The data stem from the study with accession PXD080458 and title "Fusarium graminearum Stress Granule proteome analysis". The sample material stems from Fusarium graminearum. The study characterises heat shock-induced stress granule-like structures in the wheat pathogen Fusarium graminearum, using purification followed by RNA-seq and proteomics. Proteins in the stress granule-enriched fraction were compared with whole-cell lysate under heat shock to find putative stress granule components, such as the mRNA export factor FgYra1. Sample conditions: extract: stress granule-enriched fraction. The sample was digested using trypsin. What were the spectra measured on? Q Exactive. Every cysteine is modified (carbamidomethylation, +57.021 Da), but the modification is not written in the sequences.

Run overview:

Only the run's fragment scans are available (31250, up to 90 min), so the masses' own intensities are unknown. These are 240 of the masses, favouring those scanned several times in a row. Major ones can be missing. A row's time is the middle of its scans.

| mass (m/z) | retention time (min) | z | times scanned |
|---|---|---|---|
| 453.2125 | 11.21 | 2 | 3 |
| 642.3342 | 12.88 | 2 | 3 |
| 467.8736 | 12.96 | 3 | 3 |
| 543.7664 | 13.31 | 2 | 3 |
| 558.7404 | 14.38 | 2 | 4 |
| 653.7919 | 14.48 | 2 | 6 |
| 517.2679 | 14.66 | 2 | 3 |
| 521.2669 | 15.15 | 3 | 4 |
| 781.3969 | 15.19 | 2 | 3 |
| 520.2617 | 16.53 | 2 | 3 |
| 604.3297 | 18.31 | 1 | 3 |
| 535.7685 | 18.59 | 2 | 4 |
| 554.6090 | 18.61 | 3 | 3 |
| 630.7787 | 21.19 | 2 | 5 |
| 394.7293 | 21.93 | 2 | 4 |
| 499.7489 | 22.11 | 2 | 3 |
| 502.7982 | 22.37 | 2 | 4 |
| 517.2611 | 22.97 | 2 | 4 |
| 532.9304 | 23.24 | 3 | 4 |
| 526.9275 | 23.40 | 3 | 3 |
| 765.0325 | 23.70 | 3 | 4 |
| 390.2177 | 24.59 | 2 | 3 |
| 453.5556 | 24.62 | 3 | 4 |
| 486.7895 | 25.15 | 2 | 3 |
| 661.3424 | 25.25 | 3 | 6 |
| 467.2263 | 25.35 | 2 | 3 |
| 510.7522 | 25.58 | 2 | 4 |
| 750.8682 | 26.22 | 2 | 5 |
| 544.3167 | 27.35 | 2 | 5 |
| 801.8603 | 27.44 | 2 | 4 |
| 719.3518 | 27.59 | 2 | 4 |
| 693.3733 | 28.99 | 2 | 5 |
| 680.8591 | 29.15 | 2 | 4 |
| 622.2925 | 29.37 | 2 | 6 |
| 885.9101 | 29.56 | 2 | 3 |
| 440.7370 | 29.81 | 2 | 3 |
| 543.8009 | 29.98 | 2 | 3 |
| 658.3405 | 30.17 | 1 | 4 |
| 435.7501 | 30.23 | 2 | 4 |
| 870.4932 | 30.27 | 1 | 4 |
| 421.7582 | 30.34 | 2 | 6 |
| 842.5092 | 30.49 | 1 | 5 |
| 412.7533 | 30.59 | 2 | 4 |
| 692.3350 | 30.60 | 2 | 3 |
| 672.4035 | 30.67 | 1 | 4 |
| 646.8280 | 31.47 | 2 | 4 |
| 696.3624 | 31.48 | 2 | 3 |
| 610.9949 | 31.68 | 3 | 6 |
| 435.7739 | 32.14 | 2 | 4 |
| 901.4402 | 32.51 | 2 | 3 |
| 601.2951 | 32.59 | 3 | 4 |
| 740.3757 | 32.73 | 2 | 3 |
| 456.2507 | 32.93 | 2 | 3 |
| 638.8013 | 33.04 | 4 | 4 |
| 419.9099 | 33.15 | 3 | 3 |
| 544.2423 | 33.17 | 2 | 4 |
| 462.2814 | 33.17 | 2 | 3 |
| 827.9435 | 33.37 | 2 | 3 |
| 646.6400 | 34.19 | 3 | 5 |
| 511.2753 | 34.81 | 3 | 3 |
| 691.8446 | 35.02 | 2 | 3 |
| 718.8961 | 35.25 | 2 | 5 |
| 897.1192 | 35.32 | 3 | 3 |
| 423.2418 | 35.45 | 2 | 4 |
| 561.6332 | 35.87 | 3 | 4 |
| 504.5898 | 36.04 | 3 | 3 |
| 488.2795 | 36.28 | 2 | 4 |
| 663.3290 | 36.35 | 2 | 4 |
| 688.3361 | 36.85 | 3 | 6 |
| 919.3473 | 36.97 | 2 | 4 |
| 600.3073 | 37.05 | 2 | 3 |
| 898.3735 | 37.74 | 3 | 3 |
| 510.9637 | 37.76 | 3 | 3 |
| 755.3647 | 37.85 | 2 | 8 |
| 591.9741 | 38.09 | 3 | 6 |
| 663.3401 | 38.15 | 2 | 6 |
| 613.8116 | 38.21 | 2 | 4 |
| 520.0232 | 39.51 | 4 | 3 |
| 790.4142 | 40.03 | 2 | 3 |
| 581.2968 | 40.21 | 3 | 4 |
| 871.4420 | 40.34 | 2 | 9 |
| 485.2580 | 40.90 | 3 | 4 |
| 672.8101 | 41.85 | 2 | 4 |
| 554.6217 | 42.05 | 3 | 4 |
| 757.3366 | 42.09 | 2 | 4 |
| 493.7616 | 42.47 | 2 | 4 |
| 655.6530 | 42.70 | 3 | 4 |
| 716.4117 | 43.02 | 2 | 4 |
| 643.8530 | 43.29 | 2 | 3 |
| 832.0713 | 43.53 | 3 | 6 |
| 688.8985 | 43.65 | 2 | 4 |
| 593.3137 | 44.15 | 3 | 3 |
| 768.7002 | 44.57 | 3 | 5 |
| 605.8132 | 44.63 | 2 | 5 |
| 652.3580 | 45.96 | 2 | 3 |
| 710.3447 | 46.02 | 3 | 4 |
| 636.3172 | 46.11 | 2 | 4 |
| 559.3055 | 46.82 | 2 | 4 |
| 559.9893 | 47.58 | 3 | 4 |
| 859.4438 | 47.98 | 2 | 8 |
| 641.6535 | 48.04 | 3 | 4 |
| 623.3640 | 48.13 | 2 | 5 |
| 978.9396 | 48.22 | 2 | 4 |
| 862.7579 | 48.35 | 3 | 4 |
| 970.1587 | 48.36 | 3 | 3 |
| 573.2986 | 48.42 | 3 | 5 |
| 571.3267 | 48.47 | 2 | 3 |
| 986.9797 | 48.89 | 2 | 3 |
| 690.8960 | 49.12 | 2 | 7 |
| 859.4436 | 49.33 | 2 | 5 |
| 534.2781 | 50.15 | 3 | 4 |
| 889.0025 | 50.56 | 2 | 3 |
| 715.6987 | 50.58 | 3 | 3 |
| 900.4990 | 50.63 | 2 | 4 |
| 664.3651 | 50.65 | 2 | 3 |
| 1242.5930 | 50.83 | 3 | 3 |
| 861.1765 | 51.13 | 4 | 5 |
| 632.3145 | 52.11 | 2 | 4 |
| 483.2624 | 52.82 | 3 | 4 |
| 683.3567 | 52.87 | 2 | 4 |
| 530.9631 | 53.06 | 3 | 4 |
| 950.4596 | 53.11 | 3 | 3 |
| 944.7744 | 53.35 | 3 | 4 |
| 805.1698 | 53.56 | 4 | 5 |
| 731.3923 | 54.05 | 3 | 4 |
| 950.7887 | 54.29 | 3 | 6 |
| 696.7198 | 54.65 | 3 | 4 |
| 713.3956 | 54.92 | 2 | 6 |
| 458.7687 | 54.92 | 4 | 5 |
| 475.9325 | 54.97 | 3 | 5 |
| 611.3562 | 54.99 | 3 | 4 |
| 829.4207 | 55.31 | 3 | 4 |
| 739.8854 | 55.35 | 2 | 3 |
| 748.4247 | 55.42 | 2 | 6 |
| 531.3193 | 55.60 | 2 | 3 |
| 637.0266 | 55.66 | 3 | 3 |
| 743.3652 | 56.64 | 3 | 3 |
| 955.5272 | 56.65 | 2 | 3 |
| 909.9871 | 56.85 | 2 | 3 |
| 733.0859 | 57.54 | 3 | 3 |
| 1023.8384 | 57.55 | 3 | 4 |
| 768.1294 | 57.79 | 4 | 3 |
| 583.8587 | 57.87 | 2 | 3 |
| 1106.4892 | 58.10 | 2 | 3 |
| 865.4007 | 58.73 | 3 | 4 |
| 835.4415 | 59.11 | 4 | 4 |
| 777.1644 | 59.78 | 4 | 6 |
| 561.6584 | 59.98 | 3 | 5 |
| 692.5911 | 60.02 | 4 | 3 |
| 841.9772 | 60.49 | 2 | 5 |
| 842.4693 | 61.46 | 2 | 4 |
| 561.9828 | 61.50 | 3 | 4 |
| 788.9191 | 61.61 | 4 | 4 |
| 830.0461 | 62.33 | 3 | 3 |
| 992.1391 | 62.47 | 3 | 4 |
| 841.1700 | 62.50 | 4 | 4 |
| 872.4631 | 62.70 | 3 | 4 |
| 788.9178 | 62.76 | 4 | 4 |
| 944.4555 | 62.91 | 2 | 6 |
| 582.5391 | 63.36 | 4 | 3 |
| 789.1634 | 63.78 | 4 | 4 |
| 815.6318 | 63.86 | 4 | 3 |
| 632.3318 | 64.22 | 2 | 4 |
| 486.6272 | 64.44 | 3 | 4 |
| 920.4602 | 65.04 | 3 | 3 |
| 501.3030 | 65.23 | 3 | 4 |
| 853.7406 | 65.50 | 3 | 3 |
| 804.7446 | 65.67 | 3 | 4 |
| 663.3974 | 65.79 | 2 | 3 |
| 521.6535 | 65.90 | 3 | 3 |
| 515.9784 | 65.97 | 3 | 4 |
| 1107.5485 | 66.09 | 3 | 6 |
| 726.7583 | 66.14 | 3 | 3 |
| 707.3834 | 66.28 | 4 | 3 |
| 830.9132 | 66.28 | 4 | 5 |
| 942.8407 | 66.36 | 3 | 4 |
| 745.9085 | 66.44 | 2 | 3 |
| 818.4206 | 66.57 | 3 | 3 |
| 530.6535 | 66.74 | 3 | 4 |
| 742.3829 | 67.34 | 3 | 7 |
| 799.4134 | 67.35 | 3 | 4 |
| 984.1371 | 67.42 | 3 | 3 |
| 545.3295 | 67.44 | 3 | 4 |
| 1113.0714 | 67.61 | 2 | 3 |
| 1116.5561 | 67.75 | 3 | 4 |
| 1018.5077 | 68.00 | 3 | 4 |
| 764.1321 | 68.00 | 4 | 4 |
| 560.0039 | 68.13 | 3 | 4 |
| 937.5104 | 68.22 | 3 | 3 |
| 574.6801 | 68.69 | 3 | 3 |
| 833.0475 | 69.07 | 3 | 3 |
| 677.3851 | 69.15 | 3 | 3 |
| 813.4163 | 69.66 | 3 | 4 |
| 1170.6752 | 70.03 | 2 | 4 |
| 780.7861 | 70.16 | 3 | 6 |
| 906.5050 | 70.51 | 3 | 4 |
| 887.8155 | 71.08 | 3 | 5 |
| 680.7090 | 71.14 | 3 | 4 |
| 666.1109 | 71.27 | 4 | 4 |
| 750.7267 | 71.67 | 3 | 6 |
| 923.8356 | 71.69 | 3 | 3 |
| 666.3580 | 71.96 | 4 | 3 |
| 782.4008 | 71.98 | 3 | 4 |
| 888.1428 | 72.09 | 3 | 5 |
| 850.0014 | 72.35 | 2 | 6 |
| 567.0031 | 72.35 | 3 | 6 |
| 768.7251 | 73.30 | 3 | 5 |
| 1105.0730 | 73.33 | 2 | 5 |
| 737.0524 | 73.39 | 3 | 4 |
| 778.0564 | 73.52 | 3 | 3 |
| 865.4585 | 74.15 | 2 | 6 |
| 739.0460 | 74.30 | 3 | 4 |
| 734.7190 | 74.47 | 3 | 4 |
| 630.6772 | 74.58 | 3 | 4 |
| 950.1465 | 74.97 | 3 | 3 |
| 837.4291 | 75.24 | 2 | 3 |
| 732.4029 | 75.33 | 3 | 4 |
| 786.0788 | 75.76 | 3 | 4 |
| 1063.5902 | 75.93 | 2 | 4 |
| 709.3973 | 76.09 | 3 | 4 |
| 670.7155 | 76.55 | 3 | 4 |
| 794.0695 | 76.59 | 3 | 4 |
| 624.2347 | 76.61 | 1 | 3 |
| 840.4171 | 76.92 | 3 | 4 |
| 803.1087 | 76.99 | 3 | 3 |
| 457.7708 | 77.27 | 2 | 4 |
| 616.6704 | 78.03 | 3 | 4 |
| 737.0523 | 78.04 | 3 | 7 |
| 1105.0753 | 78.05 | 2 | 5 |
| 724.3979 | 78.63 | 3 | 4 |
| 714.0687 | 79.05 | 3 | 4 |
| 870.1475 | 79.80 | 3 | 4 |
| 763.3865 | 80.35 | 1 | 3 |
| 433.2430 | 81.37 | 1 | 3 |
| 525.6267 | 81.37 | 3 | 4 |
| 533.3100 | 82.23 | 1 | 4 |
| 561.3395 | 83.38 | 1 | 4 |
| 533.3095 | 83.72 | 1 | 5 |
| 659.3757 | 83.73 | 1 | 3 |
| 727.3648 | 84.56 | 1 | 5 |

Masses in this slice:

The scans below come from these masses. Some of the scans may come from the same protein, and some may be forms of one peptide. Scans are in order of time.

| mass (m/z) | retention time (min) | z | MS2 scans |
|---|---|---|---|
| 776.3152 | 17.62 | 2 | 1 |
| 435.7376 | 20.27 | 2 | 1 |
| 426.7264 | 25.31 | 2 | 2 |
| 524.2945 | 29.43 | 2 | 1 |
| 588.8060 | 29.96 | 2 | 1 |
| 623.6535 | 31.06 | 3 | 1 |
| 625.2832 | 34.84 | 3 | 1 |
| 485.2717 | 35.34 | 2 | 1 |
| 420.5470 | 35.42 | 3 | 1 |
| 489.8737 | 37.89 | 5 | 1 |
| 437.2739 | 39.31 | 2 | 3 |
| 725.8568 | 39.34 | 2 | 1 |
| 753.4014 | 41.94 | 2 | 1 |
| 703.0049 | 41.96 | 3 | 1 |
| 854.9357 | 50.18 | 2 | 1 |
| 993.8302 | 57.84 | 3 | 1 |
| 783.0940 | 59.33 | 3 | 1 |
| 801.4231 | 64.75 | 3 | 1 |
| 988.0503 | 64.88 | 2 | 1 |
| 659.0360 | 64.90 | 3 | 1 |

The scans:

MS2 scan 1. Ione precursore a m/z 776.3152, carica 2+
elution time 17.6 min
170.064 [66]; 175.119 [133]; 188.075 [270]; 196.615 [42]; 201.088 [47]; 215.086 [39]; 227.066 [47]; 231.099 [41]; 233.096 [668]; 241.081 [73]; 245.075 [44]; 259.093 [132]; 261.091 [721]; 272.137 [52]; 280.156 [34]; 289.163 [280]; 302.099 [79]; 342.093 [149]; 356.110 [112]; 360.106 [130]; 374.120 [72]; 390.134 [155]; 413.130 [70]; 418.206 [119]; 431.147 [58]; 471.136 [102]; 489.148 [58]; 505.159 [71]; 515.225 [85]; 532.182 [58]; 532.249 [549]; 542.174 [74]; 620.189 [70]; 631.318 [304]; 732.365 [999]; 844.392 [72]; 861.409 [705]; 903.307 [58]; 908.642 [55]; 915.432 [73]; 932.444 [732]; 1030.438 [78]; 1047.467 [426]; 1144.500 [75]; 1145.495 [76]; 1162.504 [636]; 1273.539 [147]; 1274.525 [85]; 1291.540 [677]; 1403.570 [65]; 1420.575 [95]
Ions assigned: y1 (175.119) | y2 (289.163) | y3 (418.206) | y4 (532.249) | y5 (631.318) | y6 (732.365) | y7 (861.409) | y8 (932.444) | y9 (1047.467) | y10 (1162.504) | y11 (1291.540) | y12 (1420.575) | b2 (261.091) | b3 (390.134) | b4 (505.159) | b5 (620.189) | y2-NH3 (272.137) | y4-NH3 (515.225) | y9-NH3 (1030.438) | y10-H2O (1144.500) | y11-H2O (1273.539) | y11-NH3 (1274.525) | y12-NH3 (1403.570) | b8-H2O (903.307) | a2 (233.096) | AE internal (201.088) | ET internal (231.099) | EE-H2O internal (241.081) | EE internal (259.093) | DDA internal (302.099) | EDD-H2O internal (342.093) | EED-H2O internal (356.110) | EDD internal (360.106) | EED internal (374.120) | EEDD internal (489.148) | y10-H2O+i (1145.495)
Best match: MEEDDAETVNENR, high

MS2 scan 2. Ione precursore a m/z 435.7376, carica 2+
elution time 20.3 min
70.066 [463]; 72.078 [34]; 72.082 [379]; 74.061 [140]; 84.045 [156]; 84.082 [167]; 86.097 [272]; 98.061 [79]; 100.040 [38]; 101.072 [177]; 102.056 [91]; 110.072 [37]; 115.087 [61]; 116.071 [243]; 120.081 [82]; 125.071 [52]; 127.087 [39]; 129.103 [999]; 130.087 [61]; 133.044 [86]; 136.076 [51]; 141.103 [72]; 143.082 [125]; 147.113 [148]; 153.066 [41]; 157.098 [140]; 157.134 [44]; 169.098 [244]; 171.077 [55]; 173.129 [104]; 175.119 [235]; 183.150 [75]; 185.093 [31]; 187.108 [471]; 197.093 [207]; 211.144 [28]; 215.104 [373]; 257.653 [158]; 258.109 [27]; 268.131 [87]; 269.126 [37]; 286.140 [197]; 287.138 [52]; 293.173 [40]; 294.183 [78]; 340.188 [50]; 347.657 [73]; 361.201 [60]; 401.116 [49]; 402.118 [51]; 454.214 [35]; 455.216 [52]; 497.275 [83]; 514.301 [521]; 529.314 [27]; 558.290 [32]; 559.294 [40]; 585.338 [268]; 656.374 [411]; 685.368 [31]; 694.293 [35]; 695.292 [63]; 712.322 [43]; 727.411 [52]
Ions assigned: y1 (175.119) | y4 (514.301) | y4(2+) (257.653) | y5 (585.338) | y5(2+) (293.173) | b3 (286.140) | y2-NH3 (287.138) | y4-NH3 (497.275) | b2-H2O (171.077) | b3-H2O (268.131) | a1 (74.061) | IPE internal (340.188) | Imm-P (70.066) | Imm-E-H2O (84.045) | Imm-L/I (86.097) | Imm-E (102.056)
Best match: TSPAIPER, medium

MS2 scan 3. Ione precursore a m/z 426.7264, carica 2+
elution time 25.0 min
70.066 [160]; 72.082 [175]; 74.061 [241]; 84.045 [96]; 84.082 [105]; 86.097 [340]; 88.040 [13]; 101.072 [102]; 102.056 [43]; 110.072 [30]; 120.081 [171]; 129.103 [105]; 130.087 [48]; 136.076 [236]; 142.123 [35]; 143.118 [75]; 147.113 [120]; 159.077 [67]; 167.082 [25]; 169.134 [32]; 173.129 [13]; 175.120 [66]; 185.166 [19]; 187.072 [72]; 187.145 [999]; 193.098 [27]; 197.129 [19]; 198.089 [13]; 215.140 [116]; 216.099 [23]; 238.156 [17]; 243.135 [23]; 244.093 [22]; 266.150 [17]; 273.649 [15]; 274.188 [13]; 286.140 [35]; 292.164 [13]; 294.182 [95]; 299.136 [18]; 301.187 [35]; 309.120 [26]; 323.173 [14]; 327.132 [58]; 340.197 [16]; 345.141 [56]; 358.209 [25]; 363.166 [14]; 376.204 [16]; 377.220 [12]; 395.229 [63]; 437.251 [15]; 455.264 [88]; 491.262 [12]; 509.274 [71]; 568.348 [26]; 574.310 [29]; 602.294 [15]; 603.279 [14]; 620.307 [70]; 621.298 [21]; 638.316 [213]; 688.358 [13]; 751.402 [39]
Ions assigned: y1 (147.113) | y2 (294.182) | y3 (395.229) | y4 (509.274) | y5 (638.316) | y6 (751.402) | y6(2+) (376.204) | b2 (215.140) | y1-H2O (129.103) | y1-NH3 (130.087) | y3-H2O (377.220) | y4-H2O (491.262) | y5-H2O (620.307) | b2-H2O (197.129) | a1 (74.061) | a2 (187.145) | NT-H2O internal (198.089) | NT internal (216.099) | LE internal (243.135) | EN internal (244.093) | ENT-H2O internal (327.132) | ENT internal (345.141) | NTF internal (363.166) | Imm-E-H2O (84.045) | Imm-K-NH3 (84.082) | Imm-L/I (86.097) | Imm-E (102.056) | Imm-F (120.081)
Best match: TLENTFK, high

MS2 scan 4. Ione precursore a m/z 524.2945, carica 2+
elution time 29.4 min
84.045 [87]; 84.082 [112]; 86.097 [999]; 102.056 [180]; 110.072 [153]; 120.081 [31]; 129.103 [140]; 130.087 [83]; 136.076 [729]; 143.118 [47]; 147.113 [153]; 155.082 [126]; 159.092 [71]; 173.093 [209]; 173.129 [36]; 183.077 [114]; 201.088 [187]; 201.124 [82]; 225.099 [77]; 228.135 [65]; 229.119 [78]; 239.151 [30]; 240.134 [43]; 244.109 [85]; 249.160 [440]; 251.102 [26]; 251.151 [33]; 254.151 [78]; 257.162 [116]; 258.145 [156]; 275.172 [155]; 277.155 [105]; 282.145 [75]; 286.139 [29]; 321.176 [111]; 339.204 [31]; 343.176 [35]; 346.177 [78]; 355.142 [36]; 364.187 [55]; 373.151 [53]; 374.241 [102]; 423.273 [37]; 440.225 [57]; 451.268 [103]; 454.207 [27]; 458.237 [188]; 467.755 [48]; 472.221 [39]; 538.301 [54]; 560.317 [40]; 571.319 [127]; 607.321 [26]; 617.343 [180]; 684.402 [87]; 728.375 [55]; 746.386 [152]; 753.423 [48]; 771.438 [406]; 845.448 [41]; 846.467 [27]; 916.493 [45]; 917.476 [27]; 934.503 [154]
Ions assigned: y1 (147.113) | y3 (321.176) | y4 (458.237) | y5 (571.319) | y6 (684.402) | y7 (771.438) | y8 (934.503) | y8(2+) (467.755) | b2 (277.155) | b3 (364.187) | y1-H2O (129.103) | y1-NH3 (130.087) | y4-H2O (440.225) | y7-H2O (753.423) | y8-H2O (916.493) | y8-NH3 (917.476) | b3-H2O (346.177) | a2 (249.160) | SL-CO internal (173.129) | SL internal (201.124) | HS internal (225.099) | YS internal (251.102) | LH internal (251.151) | SLLH internal (451.268) | Imm-K-NH3 (84.082) | Imm-L/I (86.097) | Imm-H (110.072) | Imm-Y (136.076)
Best match: IYSLLHSSK, high
Likely also present: EAVEGWVQK/2 at m/z 523.27, with b2 (201.088) | y2 (275.172) | y3 (374.241) | y4 (560.317) | y5 (617.343) | y6 (746.386) | y7 (845.448)

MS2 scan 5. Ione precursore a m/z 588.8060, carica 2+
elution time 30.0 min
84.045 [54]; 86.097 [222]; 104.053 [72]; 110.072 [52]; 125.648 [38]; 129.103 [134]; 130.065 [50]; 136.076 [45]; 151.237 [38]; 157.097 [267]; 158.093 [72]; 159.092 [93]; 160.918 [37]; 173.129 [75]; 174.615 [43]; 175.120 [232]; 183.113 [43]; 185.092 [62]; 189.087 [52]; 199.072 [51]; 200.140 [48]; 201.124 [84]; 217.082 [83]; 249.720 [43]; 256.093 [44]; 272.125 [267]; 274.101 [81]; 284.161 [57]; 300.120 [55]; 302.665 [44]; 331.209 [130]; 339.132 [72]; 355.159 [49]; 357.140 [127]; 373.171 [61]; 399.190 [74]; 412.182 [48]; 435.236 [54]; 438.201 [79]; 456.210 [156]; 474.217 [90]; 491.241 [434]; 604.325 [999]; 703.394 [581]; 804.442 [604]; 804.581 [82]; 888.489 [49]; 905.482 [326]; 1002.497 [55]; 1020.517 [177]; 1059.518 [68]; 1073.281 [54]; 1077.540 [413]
Ions assigned: y1 (175.120) | y3 (331.209) | y4 (491.241) | y5 (604.325) | y5(2+) (302.665) | y6 (703.394) | y7 (804.442) | y8 (905.482) | y9 (1020.517) | y10 (1077.540) | b2 (157.097) | b3 (272.125) | b4 (373.171) | b5 (474.217) | b10 (1002.497) | y1-NH3 (158.093) | y10-H2O (1059.518) | b4-H2O (355.159) | b5-H2O (456.210) | a2 (129.103) | TV-CO internal (173.129) | TV-H2O internal (183.113) | DT-CO internal (189.087) | DT-H2O internal (199.072) | TV internal (201.124) | DT internal (217.082) | Imm-L/I (86.097)
Best match: VGDTTVICGVR, high

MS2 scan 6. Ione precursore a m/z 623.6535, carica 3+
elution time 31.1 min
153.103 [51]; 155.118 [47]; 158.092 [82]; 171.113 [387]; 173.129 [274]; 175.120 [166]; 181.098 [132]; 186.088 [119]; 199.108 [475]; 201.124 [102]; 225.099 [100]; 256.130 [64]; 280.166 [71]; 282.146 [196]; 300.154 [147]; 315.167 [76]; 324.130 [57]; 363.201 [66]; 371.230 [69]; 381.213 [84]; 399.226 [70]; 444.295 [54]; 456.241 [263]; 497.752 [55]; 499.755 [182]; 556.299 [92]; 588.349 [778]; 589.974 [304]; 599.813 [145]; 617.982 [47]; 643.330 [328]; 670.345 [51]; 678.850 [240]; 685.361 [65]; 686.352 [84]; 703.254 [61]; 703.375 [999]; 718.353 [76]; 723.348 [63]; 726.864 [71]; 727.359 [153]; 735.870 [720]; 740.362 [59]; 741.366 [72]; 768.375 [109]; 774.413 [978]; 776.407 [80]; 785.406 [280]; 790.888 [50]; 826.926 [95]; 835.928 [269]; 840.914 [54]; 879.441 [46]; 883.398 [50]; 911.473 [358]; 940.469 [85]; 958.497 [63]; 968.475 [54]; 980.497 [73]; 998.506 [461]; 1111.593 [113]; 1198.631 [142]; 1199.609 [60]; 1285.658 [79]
Ions assigned: y1 (175.120) | y4 (444.295) | y6 (588.349) | y7 (703.375) | y8 (774.413) | y9 (911.473) | y9(2+) (456.241) | y10 (998.506) | y10(2+) (499.755) | y11 (1111.593) | y11(2+) (556.299) | y12 (1198.631) | y12(2+) (599.813) | y13 (1285.658) | y13(2+) (643.330) | y14(2+) (678.850) | y15(2+) (735.870) | y16(2+) (785.406) | y17(2+) (835.928) | y18(3+) (589.974) | b2 (199.108) | b3 (300.154) | b4 (399.226) | b10 (958.497) | y1-NH3 (158.092) | y7-H2O (685.361) | y7-NH3 (686.352) | y10-H2O (980.497) | y15-H2O(2+) (726.864) | y15-NH3(2+) (727.359) | y16-H2O(2+) (776.407) | y17-H2O(2+) (826.926) | b2-H2O (181.098) | b3-H2O (282.146) | b4-H2O (381.213) | b8-H2O (740.362) | b10-H2O (940.469) | a2 (171.113) | a4 (371.230) | precursor-NH3(3+) (617.982) | TV-CO internal (173.129) | NA internal (186.088) | TV internal (201.124) | SH internal (225.099) | TVN internal (315.167) | HAN(deam) internal (324.130)
Best match: TPTVNASSLSHAN(deam)GSAVVR, high

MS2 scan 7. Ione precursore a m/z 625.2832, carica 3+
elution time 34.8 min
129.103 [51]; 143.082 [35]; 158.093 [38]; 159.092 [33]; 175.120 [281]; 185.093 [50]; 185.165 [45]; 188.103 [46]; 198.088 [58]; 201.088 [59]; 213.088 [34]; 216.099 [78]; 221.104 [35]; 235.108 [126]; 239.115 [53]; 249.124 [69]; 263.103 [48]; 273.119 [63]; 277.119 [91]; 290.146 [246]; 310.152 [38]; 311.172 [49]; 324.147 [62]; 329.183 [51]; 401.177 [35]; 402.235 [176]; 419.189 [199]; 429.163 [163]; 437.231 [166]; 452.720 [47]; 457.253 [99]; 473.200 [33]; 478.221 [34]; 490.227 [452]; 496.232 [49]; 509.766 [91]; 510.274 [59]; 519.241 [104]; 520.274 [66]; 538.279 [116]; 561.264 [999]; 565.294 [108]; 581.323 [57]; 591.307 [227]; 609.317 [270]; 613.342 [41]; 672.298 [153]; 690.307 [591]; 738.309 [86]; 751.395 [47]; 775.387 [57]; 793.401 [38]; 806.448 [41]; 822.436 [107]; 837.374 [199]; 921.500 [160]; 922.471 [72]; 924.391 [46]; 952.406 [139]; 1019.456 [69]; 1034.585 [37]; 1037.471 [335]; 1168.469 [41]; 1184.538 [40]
Ions assigned: y1 (175.120) | y2 (290.146) | y3 (419.189) | y4 (490.227) | y5 (561.264) | y6 (690.307) | y7 (837.374) | y8 (952.406) | y10 (1168.469) | b3 (437.231) | b4 (538.279) | b5 (609.317) | b7 (793.401) | b9 (1037.471) | b9(2+) (519.241) | b10 (1184.538) | y1-NH3 (158.093) | y2-NH3 (273.119) | y3-H2O (401.177) | y4-NH3 (473.200) | y6-H2O (672.298) | b5-H2O (591.307) | b7-H2O (775.387) | b8-H2O(2+) (452.720) | b9-H2O (1019.456) | a5 (581.323) | AA internal (143.082) | PS internal (185.093) | EA internal (201.088) | HT-H2O internal (221.104) | DF-CO internal (235.108) | HT internal (239.115) | FE-CO internal (249.124) | DF internal (263.103) | FE internal (277.119) | HTA internal (310.152) | WH internal (324.147) | PSED internal (429.163) | WHTA internal (496.232) | Imm-W (159.092)
Best match: IWHTAPSEDFEAAEDR, high
Likely also present: NTIVASVYPTGK/2 at m/z 625.34, with b2 (216.099) | b3 (329.183) | y4 (402.235) | y7 (751.395) | y8 (822.436) | y9 (921.500) | y10 (1034.585)

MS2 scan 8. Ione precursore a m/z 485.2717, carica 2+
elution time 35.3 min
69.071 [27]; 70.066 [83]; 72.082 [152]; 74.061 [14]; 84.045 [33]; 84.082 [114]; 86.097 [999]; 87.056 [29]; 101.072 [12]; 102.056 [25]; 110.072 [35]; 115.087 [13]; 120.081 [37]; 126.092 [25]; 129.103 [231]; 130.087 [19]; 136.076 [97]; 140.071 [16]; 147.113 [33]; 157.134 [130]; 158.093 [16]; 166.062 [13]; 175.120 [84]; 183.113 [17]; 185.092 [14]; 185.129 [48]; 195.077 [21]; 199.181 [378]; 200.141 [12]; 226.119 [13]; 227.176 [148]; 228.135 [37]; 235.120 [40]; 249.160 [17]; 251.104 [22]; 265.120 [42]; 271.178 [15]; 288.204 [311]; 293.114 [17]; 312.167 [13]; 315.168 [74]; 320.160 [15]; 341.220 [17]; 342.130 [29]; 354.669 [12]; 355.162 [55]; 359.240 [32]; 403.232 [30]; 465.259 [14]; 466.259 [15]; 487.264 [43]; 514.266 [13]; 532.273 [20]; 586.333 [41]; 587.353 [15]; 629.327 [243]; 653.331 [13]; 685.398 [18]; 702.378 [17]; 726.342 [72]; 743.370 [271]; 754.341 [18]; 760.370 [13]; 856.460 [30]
Ions assigned: y1 (175.120) | y2 (288.204) | y3 (403.232) | y4 (532.273) | y5 (629.327) | y5(2+) (315.168) | y6 (743.370) | y7 (856.460) | b2 (227.176) | b3 (341.220) | y1-NH3 (158.093) | y2-NH3 (271.178) | y4-H2O (514.266) | y6-NH3 (726.342) | a2 (199.181) | IN-CO internal (200.141) | IN internal (228.135) | PED internal (342.130) | Imm-P (70.066) | Imm-E-H2O (84.045) | Imm-L/I (86.097) | Imm-N (87.056) | Imm-E (102.056)
Best match: IINPEDLR, high

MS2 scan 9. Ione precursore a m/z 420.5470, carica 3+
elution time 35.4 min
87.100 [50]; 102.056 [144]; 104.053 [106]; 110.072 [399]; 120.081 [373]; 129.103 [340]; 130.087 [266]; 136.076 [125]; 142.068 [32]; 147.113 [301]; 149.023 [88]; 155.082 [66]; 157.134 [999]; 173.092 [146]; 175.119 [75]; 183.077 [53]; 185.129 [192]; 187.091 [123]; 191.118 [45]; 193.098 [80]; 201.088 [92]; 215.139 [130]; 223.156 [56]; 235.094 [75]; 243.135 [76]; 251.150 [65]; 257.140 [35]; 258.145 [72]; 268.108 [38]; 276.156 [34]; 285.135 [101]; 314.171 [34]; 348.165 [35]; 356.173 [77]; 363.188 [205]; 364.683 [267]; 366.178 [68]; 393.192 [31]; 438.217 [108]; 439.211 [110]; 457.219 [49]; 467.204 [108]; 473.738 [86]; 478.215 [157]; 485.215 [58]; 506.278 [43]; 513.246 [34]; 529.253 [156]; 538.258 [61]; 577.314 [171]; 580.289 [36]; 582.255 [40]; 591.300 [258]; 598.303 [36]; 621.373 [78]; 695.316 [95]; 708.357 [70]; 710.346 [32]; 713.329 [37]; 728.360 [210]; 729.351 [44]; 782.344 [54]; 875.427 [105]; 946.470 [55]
Ions assigned: y1 (147.113) | y2 (276.156) | y3 (363.188) | y4 (478.215) | y5 (591.300) | y6 (728.360) | y6(2+) (364.683) | y7 (875.427) | y7(2+) (438.217) | y8 (946.470) | y8(2+) (473.738) | y9(2+) (538.258) | b2 (185.129) | b3 (314.171) | y1-H2O (129.103) | y1-NH3 (130.087) | y2-H2O (258.145) | y3-H2O(2+) (173.092) | y6-H2O (710.346) | y6-NH3(2+) (356.173) | y9-H2O(2+) (529.253) | a2 (157.134) | EA-H2O internal (183.077) | EA internal (201.088) | LE-CO internal (215.139) | HL-CO internal (223.156) | LE internal (243.135) | HL internal (251.150) | FH-CO internal (257.140) | FH internal (285.135) | HLD internal (366.178) | EAFH internal (485.215) | FHLD internal (513.246) | Imm-E (102.056) | Imm-H (110.072) | Imm-F (120.081)
Best match: ALEAFHLDSEK, high

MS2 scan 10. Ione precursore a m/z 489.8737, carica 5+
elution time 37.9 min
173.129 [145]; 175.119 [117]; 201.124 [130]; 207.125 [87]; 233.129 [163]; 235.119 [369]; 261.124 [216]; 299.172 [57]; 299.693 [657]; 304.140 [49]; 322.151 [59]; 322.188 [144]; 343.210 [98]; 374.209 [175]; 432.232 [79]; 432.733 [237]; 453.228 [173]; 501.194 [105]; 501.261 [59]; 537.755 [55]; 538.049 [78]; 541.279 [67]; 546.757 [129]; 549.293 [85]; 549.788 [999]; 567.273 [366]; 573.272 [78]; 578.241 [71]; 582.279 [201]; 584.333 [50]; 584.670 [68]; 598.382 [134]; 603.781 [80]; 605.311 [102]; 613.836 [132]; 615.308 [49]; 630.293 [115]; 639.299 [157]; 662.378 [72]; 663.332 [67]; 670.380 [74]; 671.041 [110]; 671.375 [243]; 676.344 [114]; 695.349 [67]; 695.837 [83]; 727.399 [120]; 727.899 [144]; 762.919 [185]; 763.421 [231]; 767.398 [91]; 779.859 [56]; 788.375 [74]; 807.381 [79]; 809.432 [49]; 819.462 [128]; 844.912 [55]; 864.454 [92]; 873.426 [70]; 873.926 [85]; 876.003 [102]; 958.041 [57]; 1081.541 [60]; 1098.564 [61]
Ions assigned: y1 (175.119) | y3 (343.210) | y5 (598.382) | y5(2+) (299.693) | y9(2+) (501.261) | y10 (1098.564) | y10(2+) (549.788) | y11(2+) (613.836) | y12(2+) (670.380) | y13(2+) (727.399) | y14(2+) (762.919) | y15(2+) (819.462) | y16(2+) (876.003) | y16(3+) (584.333) | y18(3+) (671.041) | b2 (201.124) | b6 (695.349) | y7-H2O (809.432) | y10-NH3 (1081.541) | y10-NH3(2+) (541.279) | a2 (173.129) | PH-CO internal (207.125) | PY-CO internal (233.129) | PH internal (235.119) | PY internal (261.124) | LAN internal (299.172) | SPH-H2O internal (304.140) | SPH internal (322.151) | PYL internal (374.209) | PSSND internal (501.194) | y16(3+)+i (584.670) | y18(3+)+i (671.375) | y13(2+)+i (727.899) | y14(2+)+i (763.421)
Best match: LSPHPYLLANLKPSSNDVRPAR, high

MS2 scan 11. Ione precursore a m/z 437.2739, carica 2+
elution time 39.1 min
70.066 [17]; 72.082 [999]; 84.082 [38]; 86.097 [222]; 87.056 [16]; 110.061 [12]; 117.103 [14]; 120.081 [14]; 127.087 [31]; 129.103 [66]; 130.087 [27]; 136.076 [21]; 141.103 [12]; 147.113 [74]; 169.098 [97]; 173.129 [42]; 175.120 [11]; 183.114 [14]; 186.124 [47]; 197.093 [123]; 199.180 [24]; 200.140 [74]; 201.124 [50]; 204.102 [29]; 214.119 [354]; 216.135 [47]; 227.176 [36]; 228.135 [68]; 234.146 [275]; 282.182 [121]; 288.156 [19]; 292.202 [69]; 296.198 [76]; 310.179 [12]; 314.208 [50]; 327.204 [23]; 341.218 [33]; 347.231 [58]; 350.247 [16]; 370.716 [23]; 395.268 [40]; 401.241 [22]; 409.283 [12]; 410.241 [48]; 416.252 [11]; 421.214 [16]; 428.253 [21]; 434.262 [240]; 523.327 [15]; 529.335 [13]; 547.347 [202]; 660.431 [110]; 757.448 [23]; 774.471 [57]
Ions assigned: y1 (147.113) | y2 (234.146) | y3 (347.231) | y4 (434.262) | y5 (547.347) | y6 (660.431) | y7 (774.471) | b2 (214.119) | b3 (327.204) | y1-H2O (129.103) | y1-NH3 (130.087) | y2-H2O (216.135) | y4-H2O (416.252) | y5-H2O (529.335) | y7-NH3 (757.448) | b2-NH3 (197.093) | b3-NH3 (310.179) | a2 (186.124) | LS-CO internal (173.129) | LS-H2O internal (183.114) | IL-CO internal (199.180) | NI-CO internal (200.140) | LS internal (201.124) | IL internal (227.176) | NI internal (228.135) | SIS internal (288.156) | ILS-H2O internal (296.198) | ILS internal (314.208) | NIL internal (341.218) | LSIS internal (401.241) | NILS internal (428.253) | Imm-V (72.082) | Imm-K-NH3 (84.082) | Imm-L/I (86.097) | Imm-N (87.056)
Best match: VNILSISK, high

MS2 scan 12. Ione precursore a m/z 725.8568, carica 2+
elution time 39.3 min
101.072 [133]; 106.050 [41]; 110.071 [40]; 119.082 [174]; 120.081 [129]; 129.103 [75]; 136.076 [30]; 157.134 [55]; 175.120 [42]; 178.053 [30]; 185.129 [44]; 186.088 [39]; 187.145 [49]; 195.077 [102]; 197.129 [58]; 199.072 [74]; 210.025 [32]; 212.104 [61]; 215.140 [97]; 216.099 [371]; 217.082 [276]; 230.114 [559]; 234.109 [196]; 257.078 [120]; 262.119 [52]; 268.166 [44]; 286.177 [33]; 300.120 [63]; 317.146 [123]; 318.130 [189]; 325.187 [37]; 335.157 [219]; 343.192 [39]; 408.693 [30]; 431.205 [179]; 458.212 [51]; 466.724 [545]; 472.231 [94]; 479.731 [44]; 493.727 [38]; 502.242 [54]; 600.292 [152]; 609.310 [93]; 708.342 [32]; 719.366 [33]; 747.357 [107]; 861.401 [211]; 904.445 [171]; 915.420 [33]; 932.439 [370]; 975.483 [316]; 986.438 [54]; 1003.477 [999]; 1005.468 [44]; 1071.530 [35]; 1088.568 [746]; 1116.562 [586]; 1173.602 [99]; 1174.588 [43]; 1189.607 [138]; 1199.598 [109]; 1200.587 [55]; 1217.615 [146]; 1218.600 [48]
Ions assigned: y1 (106.050) | y2 (234.109) | y3 (335.157) | b2 (343.192) | b3 (472.231) | b4 (600.292) | b5 (747.357) | b6 (861.401) | b6(2+) (431.205) | b7 (932.439) | b7(2+) (466.724) | b8 (1003.477) | b8(2+) (502.242) | b9 (1116.562) | b10 (1217.615) | b10(2+) (609.310) | y2-H2O (216.099) | y2-NH3 (217.082) | y3-H2O (317.146) | y3-NH3 (318.130) | b7-NH3 (915.420) | b7-NH3(2+) (458.212) | b8-NH3(2+) (493.727) | b10-H2O (1199.598) | b10-NH3 (1200.587) | a5 (719.366) | a7 (904.445) | a8 (975.483) | a9 (1088.568) | a10 (1189.607) | AI-CO internal (157.134) | AI internal (185.129) | NA internal (186.088) | IT-CO internal (187.145) | IT-H2O internal (197.129) | TQ-H2O internal (212.104) | IT internal (215.140) | TQ internal (230.114) | FN internal (262.119) | AIT-H2O internal (268.166) | AIT internal (286.177) | Imm-Q (101.072) | Imm-F (120.081)
Best match: RWEQFNAAITQS, high

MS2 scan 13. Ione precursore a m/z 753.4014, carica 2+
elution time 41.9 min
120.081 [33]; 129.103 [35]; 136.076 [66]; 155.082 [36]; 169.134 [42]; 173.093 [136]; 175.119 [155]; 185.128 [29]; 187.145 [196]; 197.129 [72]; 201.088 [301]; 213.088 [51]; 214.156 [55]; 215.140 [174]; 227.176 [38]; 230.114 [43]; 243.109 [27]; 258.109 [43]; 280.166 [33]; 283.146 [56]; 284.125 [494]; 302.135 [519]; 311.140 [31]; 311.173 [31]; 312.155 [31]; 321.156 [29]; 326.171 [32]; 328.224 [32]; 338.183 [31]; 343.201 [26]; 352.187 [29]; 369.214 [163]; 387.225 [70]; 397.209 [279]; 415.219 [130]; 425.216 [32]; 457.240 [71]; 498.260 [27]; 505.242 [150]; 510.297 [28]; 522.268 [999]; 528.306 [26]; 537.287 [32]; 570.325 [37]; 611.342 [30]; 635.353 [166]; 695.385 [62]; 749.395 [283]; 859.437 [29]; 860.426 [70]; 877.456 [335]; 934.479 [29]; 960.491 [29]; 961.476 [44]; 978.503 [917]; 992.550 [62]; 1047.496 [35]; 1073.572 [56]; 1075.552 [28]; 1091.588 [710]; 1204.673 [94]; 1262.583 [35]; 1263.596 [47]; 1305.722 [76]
Ions assigned: y1 (175.119) | y2 (338.183) | y3 (425.216) | y4 (522.268) | y5 (635.353) | y6 (749.395) | y7 (877.456) | y8 (978.503) | y9 (1091.588) | y10 (1204.673) | y11 (1305.722) | b2 (201.088) | b3 (302.135) | b4 (415.219) | b5 (528.306) | y2-NH3 (321.156) | y4-NH3 (505.242) | y7-H2O (859.437) | y7-NH3 (860.426) | y8-H2O (960.491) | y8-NH3 (961.476) | y9-H2O (1073.572) | y9-H2O(2+) (537.287) | b3-H2O (284.125) | b4-H2O (397.209) | b5-H2O (510.297) | b6-H2O (611.342) | a2 (173.093) | a4 (387.225) | TI-CO internal (187.145) | TI-H2O internal (197.129) | TI internal (215.140) | IL internal (227.176) | TQ internal (230.114) | QN internal (243.109) | TIL internal (328.224) | LTQ internal (343.201) | LTQN internal (457.240) | Imm-Y (136.076)
Best match: AETILTQNIPSYR, high

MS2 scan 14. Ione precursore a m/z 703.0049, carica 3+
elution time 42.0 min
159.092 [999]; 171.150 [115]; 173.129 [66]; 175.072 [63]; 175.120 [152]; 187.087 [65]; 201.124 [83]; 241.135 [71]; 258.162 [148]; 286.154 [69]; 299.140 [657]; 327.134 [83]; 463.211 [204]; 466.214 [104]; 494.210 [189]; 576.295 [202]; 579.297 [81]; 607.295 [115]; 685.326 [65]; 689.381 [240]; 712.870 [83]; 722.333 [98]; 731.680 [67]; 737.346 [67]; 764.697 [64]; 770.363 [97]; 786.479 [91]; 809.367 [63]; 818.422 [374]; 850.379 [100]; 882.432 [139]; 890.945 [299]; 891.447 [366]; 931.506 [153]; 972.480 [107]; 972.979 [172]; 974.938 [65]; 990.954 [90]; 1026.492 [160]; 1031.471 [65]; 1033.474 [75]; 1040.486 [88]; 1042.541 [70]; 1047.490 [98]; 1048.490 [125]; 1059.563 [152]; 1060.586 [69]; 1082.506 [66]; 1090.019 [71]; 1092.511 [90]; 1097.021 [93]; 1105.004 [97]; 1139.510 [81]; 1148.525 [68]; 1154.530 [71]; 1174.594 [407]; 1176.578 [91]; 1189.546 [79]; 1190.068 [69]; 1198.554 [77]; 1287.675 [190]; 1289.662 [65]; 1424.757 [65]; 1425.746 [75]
Ions assigned: y1 (175.120) | y3 (463.211) | y4 (576.295) | y5 (689.381) | y6 (818.422) | y7 (931.506) | y8 (1059.563) | y9 (1174.594) | y10 (1287.675) | y11(2+) (712.870) | y15(2+) (890.945) | y16(2+) (972.480) | b2 (327.134) | y2-NH3 (286.154) | y8-NH3 (1042.541) | y15-NH3(2+) (882.432) | a2 (299.140) | y15(2+)+i (891.447) | y16(2+)+i (972.979)
Best match: YYGGNQHIDQIELLCQR, high

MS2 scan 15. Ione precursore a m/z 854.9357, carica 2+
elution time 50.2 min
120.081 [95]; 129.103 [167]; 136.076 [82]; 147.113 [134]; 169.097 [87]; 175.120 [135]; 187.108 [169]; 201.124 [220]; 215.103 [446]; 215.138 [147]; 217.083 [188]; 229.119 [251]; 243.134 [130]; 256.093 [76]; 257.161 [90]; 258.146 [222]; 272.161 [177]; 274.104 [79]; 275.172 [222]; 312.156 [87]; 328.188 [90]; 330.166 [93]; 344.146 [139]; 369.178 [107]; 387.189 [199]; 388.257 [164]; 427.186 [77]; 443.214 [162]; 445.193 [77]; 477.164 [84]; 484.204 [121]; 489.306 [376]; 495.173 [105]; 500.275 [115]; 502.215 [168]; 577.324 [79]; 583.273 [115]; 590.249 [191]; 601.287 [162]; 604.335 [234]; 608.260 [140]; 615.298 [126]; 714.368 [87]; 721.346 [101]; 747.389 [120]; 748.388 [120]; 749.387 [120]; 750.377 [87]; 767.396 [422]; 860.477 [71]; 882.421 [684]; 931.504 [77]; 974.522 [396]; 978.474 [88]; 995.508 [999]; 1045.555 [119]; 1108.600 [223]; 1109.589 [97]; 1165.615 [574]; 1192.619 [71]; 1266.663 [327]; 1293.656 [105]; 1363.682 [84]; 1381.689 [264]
Ions assigned: y1 (147.113) | y2 (275.172) | y3 (388.257) | y4 (489.306) | y5 (604.335) | y6 (767.396) | y7 (882.421) | y8 (995.508) | y9 (1108.600) | y10 (1165.615) | y11 (1266.663) | y12 (1381.689) | b2 (215.103) | b3 (328.188) | b4 (443.214) | b6 (601.287) | b7 (714.368) | y1-H2O (129.103) | y2-H2O (257.161) | y2-NH3 (258.146) | y6-H2O (749.387) | y6-NH3 (750.377) | y8-NH3 (978.474) | y12-H2O (1363.682) | b6-H2O (583.273) | a2 (187.108) | DL-CO internal (201.124) | TL internal (215.138) | DT internal (217.083) | DL internal (229.119) | DTG-H2O internal (256.093) | TGI internal (272.161) | DTG internal (274.104) | LDT-H2O internal (312.156) | LDT internal (330.166) | DLD internal (344.146) | LDTG internal (387.189) | DLDT internal (445.193) | DYDT internal (495.173) | Imm-Y (136.076)
Best match: VDLDTGIIDYDTLQK, high

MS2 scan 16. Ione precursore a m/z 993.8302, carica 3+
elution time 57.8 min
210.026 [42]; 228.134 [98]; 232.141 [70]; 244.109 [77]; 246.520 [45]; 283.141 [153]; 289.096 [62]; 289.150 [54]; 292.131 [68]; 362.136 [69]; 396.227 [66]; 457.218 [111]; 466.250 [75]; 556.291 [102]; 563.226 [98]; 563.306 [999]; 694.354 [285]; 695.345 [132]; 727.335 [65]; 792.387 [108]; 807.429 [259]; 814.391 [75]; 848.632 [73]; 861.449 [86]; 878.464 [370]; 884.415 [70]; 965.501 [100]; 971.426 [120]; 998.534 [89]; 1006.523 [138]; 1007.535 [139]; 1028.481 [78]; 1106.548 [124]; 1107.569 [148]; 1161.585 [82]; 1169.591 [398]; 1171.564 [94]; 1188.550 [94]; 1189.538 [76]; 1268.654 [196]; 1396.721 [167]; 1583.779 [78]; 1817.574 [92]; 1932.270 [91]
Ions assigned: y2 (232.141) | y4 (466.250) | y5 (563.306) | y6 (694.354) | y7 (807.429) | y8 (878.464) | y9 (1006.523) | y10 (1169.591) | y11 (1268.654) | y12 (1396.721) | b2 (244.109) | b4 (457.218) | b5 (556.291) | b11 (1188.550) | b15 (1583.779) | y8-NH3 (861.449) | VQ internal (228.134) | PAN internal (283.141) | QC internal (289.096) | YQ internal (292.131) | PANL internal (396.227) | y9+i (1007.535)
Best match: WGVNVQCLSGSPANLQVYQAIMPPHGR, high

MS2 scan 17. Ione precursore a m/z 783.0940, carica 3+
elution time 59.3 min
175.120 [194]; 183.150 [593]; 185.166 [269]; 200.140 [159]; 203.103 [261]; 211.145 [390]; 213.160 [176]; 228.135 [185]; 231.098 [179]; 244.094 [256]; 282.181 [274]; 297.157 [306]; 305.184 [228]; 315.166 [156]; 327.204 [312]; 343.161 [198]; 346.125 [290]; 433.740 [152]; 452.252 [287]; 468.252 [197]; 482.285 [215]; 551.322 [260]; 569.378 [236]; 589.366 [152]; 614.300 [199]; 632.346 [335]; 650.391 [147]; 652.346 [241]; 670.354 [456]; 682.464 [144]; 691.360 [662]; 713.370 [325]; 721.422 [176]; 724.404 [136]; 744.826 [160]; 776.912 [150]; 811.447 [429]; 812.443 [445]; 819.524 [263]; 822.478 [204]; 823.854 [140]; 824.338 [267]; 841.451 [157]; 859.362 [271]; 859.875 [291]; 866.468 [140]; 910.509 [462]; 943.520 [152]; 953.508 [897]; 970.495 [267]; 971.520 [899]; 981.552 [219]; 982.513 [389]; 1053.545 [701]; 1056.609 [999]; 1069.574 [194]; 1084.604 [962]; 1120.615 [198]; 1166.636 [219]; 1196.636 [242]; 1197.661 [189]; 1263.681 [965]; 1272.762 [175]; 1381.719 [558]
Ions assigned: y3 (305.184) | y4 (452.252) | y5 (551.322) | y6 (650.391) | y7 (721.422) | y8 (822.478) | y9 (982.513) | y10 (1053.545) | y11 (1166.636) | y12 (1263.681) | y12(2+) (632.346) | b6 (670.354) | b9 (971.520) | b10 (1084.604) | b6-H2O (652.346) | b8-H2O(2+) (433.740) | b9-H2O (953.508) | a9 (943.520) | a10 (1056.609) | PIA internal (282.181) | PIACTA internal (614.300)
Best match: ESRPLSITSIPIACTAVVFTGK, high

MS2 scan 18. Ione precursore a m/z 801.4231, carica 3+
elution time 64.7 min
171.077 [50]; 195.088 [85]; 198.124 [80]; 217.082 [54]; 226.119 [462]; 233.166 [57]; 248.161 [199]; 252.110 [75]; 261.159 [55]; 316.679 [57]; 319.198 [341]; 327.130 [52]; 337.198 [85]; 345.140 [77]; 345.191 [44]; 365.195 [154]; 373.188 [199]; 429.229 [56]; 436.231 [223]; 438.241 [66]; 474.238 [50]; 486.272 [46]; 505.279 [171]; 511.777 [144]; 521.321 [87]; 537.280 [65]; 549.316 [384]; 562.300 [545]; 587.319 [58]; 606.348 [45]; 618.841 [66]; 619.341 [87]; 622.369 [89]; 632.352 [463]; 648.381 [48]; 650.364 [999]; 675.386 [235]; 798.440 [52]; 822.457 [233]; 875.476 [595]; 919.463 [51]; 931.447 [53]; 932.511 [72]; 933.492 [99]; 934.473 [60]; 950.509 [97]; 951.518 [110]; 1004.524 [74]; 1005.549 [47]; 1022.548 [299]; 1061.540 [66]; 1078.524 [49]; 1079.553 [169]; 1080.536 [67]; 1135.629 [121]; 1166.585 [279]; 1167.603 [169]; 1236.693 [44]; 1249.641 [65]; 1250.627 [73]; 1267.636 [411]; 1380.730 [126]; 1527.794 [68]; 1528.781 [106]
Ions assigned: y2 (248.161) | y3 (319.198) | y4 (505.279) | y5 (562.300) | y6 (675.386) | y7 (822.457) | y8 (950.509) | y9 (1079.553) | y10 (1166.585) | y11 (1267.636) | y12 (1380.730) | y13 (1527.794) | b2 (195.088) | b3 (252.110) | b4 (365.195) | b5 (436.231) | b6 (549.316) | b7 (650.364) | b9 (875.476) | b9(2+) (438.241) | b10 (1022.548) | b10(2+) (511.777) | b11 (1135.629) | b12(2+) (618.841) | y8-H2O (932.511) | y8-NH3 (933.492) | y9-H2O (1061.540) | b7-H2O (632.352) | b7-H2O(2+) (316.679) | a4 (337.198) | a6 (521.321) | a7 (622.369) | PQ-CO internal (198.124) | SE internal (217.082) | PQ internal (226.119) | FL-CO internal (233.166) | FL internal (261.159) | SEQ-H2O internal (327.130) | SEQ internal (345.140) | PQF internal (373.188) | TPQF internal (474.238) | PQFL internal (486.272) | PQFLT internal (587.319) | b12(2+)+i (619.341) | y8+i (951.518)
Best match: HGGIALTPQFLTSEQFLGWATK, high

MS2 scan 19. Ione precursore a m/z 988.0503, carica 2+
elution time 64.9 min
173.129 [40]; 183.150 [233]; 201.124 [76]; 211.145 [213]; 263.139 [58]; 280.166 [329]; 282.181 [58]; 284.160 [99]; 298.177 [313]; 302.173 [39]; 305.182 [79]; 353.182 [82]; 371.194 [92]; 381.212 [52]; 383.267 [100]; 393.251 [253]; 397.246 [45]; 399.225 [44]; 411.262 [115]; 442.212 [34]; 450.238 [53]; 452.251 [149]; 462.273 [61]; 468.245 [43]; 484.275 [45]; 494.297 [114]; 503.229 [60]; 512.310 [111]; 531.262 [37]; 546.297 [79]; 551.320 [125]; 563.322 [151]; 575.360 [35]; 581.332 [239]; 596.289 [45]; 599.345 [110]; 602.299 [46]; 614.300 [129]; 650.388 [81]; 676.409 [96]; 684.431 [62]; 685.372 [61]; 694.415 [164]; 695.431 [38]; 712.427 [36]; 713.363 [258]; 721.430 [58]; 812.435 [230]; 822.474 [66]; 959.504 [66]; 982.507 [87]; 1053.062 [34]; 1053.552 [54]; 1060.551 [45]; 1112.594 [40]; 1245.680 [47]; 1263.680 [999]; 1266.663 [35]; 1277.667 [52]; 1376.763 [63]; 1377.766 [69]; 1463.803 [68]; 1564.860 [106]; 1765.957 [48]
Compared with scan 17, the neutral mass is about 372.17 Da lighter. Recurring here: scan 17's y4, y5, y6, y7, y8, y9, y10 and y12. Moved by the same mass: that scan's b6 to 298.177 (b3 here), b9 to 599.345 (b6 here), b10 to 712.427 (b7 here).
Ions assigned: y3 (305.182) | y4 (452.251) | y5 (551.320) | y6 (650.388) | y7 (721.430) | y8 (822.474) | y9 (982.507) | y10 (1053.552) | y12 (1263.680) | y13 (1376.763) | y14 (1463.803) | y15 (1564.860) | b2 (211.145) | b3 (298.177) | b4 (411.262) | b5 (512.310) | b6 (599.345) | b7 (712.427) | y12-H2O (1245.680) | b3-H2O (280.166) | b4-H2O (393.251) | b5-H2O (494.297) | b6-H2O (581.332) | b7-H2O (694.415) | a2 (183.150) | a4 (383.267) | a7 (684.431) | LS-CO internal (173.129) | LS internal (201.124) | PIA internal (282.181) | SIT-H2O internal (284.160) | SIT internal (302.173) | TSIP internal (399.225) | PIAC internal (442.212) | PIACTA internal (614.300) | y13+i (1377.766)
Best match: PLSITSIPIACTAVVFTGK, high

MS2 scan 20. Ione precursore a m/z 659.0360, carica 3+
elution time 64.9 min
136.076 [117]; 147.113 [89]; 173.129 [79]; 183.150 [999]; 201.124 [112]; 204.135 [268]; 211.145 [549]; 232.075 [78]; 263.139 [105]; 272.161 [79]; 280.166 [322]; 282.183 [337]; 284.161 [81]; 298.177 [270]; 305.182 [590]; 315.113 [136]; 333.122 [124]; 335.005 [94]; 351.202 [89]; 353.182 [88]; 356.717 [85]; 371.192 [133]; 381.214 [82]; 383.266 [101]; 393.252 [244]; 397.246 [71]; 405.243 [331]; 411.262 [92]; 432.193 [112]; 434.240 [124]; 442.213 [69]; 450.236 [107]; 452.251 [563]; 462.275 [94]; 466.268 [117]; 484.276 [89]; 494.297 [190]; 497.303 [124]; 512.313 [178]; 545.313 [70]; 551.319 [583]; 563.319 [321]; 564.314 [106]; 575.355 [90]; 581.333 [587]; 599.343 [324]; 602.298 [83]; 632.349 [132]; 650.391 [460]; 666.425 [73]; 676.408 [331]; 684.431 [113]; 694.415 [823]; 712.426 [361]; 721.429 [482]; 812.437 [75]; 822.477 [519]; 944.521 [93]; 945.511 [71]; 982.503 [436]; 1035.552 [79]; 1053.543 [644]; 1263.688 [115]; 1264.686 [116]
The same neutral mass as scan 19, in a different charge state and at about the same time. The peaks in common include that scan's y4, y5, y6, y7, y8, y9, y10 and y12.
Ions assigned: y1 (147.113) | y2 (204.135) | y3 (305.182) | y4 (452.251) | y5 (551.319) | y6 (650.391) | y7 (721.429) | y8 (822.477) | y9 (982.503) | y10 (1053.543) | y12 (1263.688) | y12(2+) (632.349) | b2 (211.145) | b3 (298.177) | b4 (411.262) | b5 (512.313) | b6 (599.343) | b7 (712.426) | y4-H2O (434.240) | b3-H2O (280.166) | b4-H2O (393.252) | b5-H2O (494.297) | b6-H2O (581.333) | b7-H2O (694.415) | a2 (183.150) | a4 (383.266) | a7 (684.431) | LS-CO internal (173.129) | LS internal (201.124) | AC internal (232.075) | TAV internal (272.161) | PIA internal (282.183) | ACT-H2O internal (315.113) | ACT internal (333.122) | CTAV internal (432.193) | PIAC internal (442.213) | y12+i (1264.686)
Best match: PLSITSIPIACTAVVFTGK, high

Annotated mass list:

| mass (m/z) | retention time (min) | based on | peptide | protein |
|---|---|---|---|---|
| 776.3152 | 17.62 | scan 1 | MEEDDAETVNENR | Ribosomal RNA-processing protein 43 (A0A2H3G8K3) |
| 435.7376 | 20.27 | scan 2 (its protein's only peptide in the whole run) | TSPAIPER (uncertain) | Uncharacterized protein (A0A4U9F1A1), if the peptide is right (rests on one peptide) |
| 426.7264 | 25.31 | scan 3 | TLENTFK | Serine hydroxymethyltransferase (A0A2H3FG58) |
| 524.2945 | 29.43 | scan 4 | IYSLLHSSK | Ribosomal RNA-processing protein 43 (A0A2H3G8K3) |
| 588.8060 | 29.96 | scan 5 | VGDTTVICGVR | Ribosomal RNA-processing protein 43 (A0A2H3G8K3) |
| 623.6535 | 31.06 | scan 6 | TPTVNASSLSHAN(deam)GSAVVR | Ribosomal RNA-processing protein 43 (A0A2H3G8K3) |
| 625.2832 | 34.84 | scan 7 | IWHTAPSEDFEAAEDR | Ribosomal RNA-processing protein 43 (A0A2H3G8K3) |
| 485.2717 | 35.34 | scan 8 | IINPEDLR | Ribosomal RNA-processing protein 43 (A0A2H3G8K3) |
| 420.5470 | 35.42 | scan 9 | ALEAFHLDSEK | Serine hydroxymethyltransferase (A0A2H3FG58) |
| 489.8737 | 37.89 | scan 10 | LSPHPYLLANLKPSSNDVRPAR | Ribosomal RNA-processing protein 43 (A0A2H3G8K3) |
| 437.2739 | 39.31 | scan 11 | VNILSISK | Ribosomal RNA-processing protein 43 (A0A2H3G8K3) |
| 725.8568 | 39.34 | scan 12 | RWEQFNAAITQS | Ribosomal RNA-processing protein 43 (A0A2H3G8K3) |
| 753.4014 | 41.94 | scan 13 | AETILTQNIPSYR | Ribosomal RNA-processing protein 43 (A0A2H3G8K3) |
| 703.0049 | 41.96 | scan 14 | YYGGNQHIDQIELLCQR | Serine hydroxymethyltransferase (A0A2H3FG58) |
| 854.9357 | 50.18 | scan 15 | VDLDTGIIDYDTLQK | Serine hydroxymethyltransferase (A0A2H3FG58) |
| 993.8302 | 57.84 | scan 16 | WGVNVQCLSGSPANLQVYQAIMPPHGR | Serine hydroxymethyltransferase (A0A2H3FG58) |
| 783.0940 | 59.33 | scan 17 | ESRPLSITSIPIACTAVVFTGK | Ribosomal RNA-processing protein 43 (A0A2H3G8K3) |
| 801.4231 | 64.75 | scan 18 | HGGIALTPQFLTSEQFLGWATK | Ribosomal RNA-processing protein 43 (A0A2H3G8K3) |
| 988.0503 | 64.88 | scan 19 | PLSITSIPIACTAVVFTGK | Ribosomal RNA-processing protein 43 (A0A2H3G8K3) |
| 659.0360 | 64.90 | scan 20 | PLSITSIPIACTAVVFTGK | Ribosomal RNA-processing protein 43 (A0A2H3G8K3) |

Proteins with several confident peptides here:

- Scans 1, 4, 5, 6, 7, 8, 10, 11, 12, 13, 17, 18, 19 and 20: 13 peptides of Ribosomal RNA-processing protein 43 (FUG_LOCUS548, A0A2H3G8K3, Gibberella zeae). These scans cover residues 15-36, 47-89, 134-179, 235-256 and 295-336 of its 336 residues.
- Scans 3, 9, 14, 15 and 16: 5 peptides of Serine hydroxymethyltransferase (FUG_LOCUS356281, A0A2H3FG58, Gibberella zeae). These scans cover residues 78-94, 96-133, 170-184 and 333-339 of its 484 residues.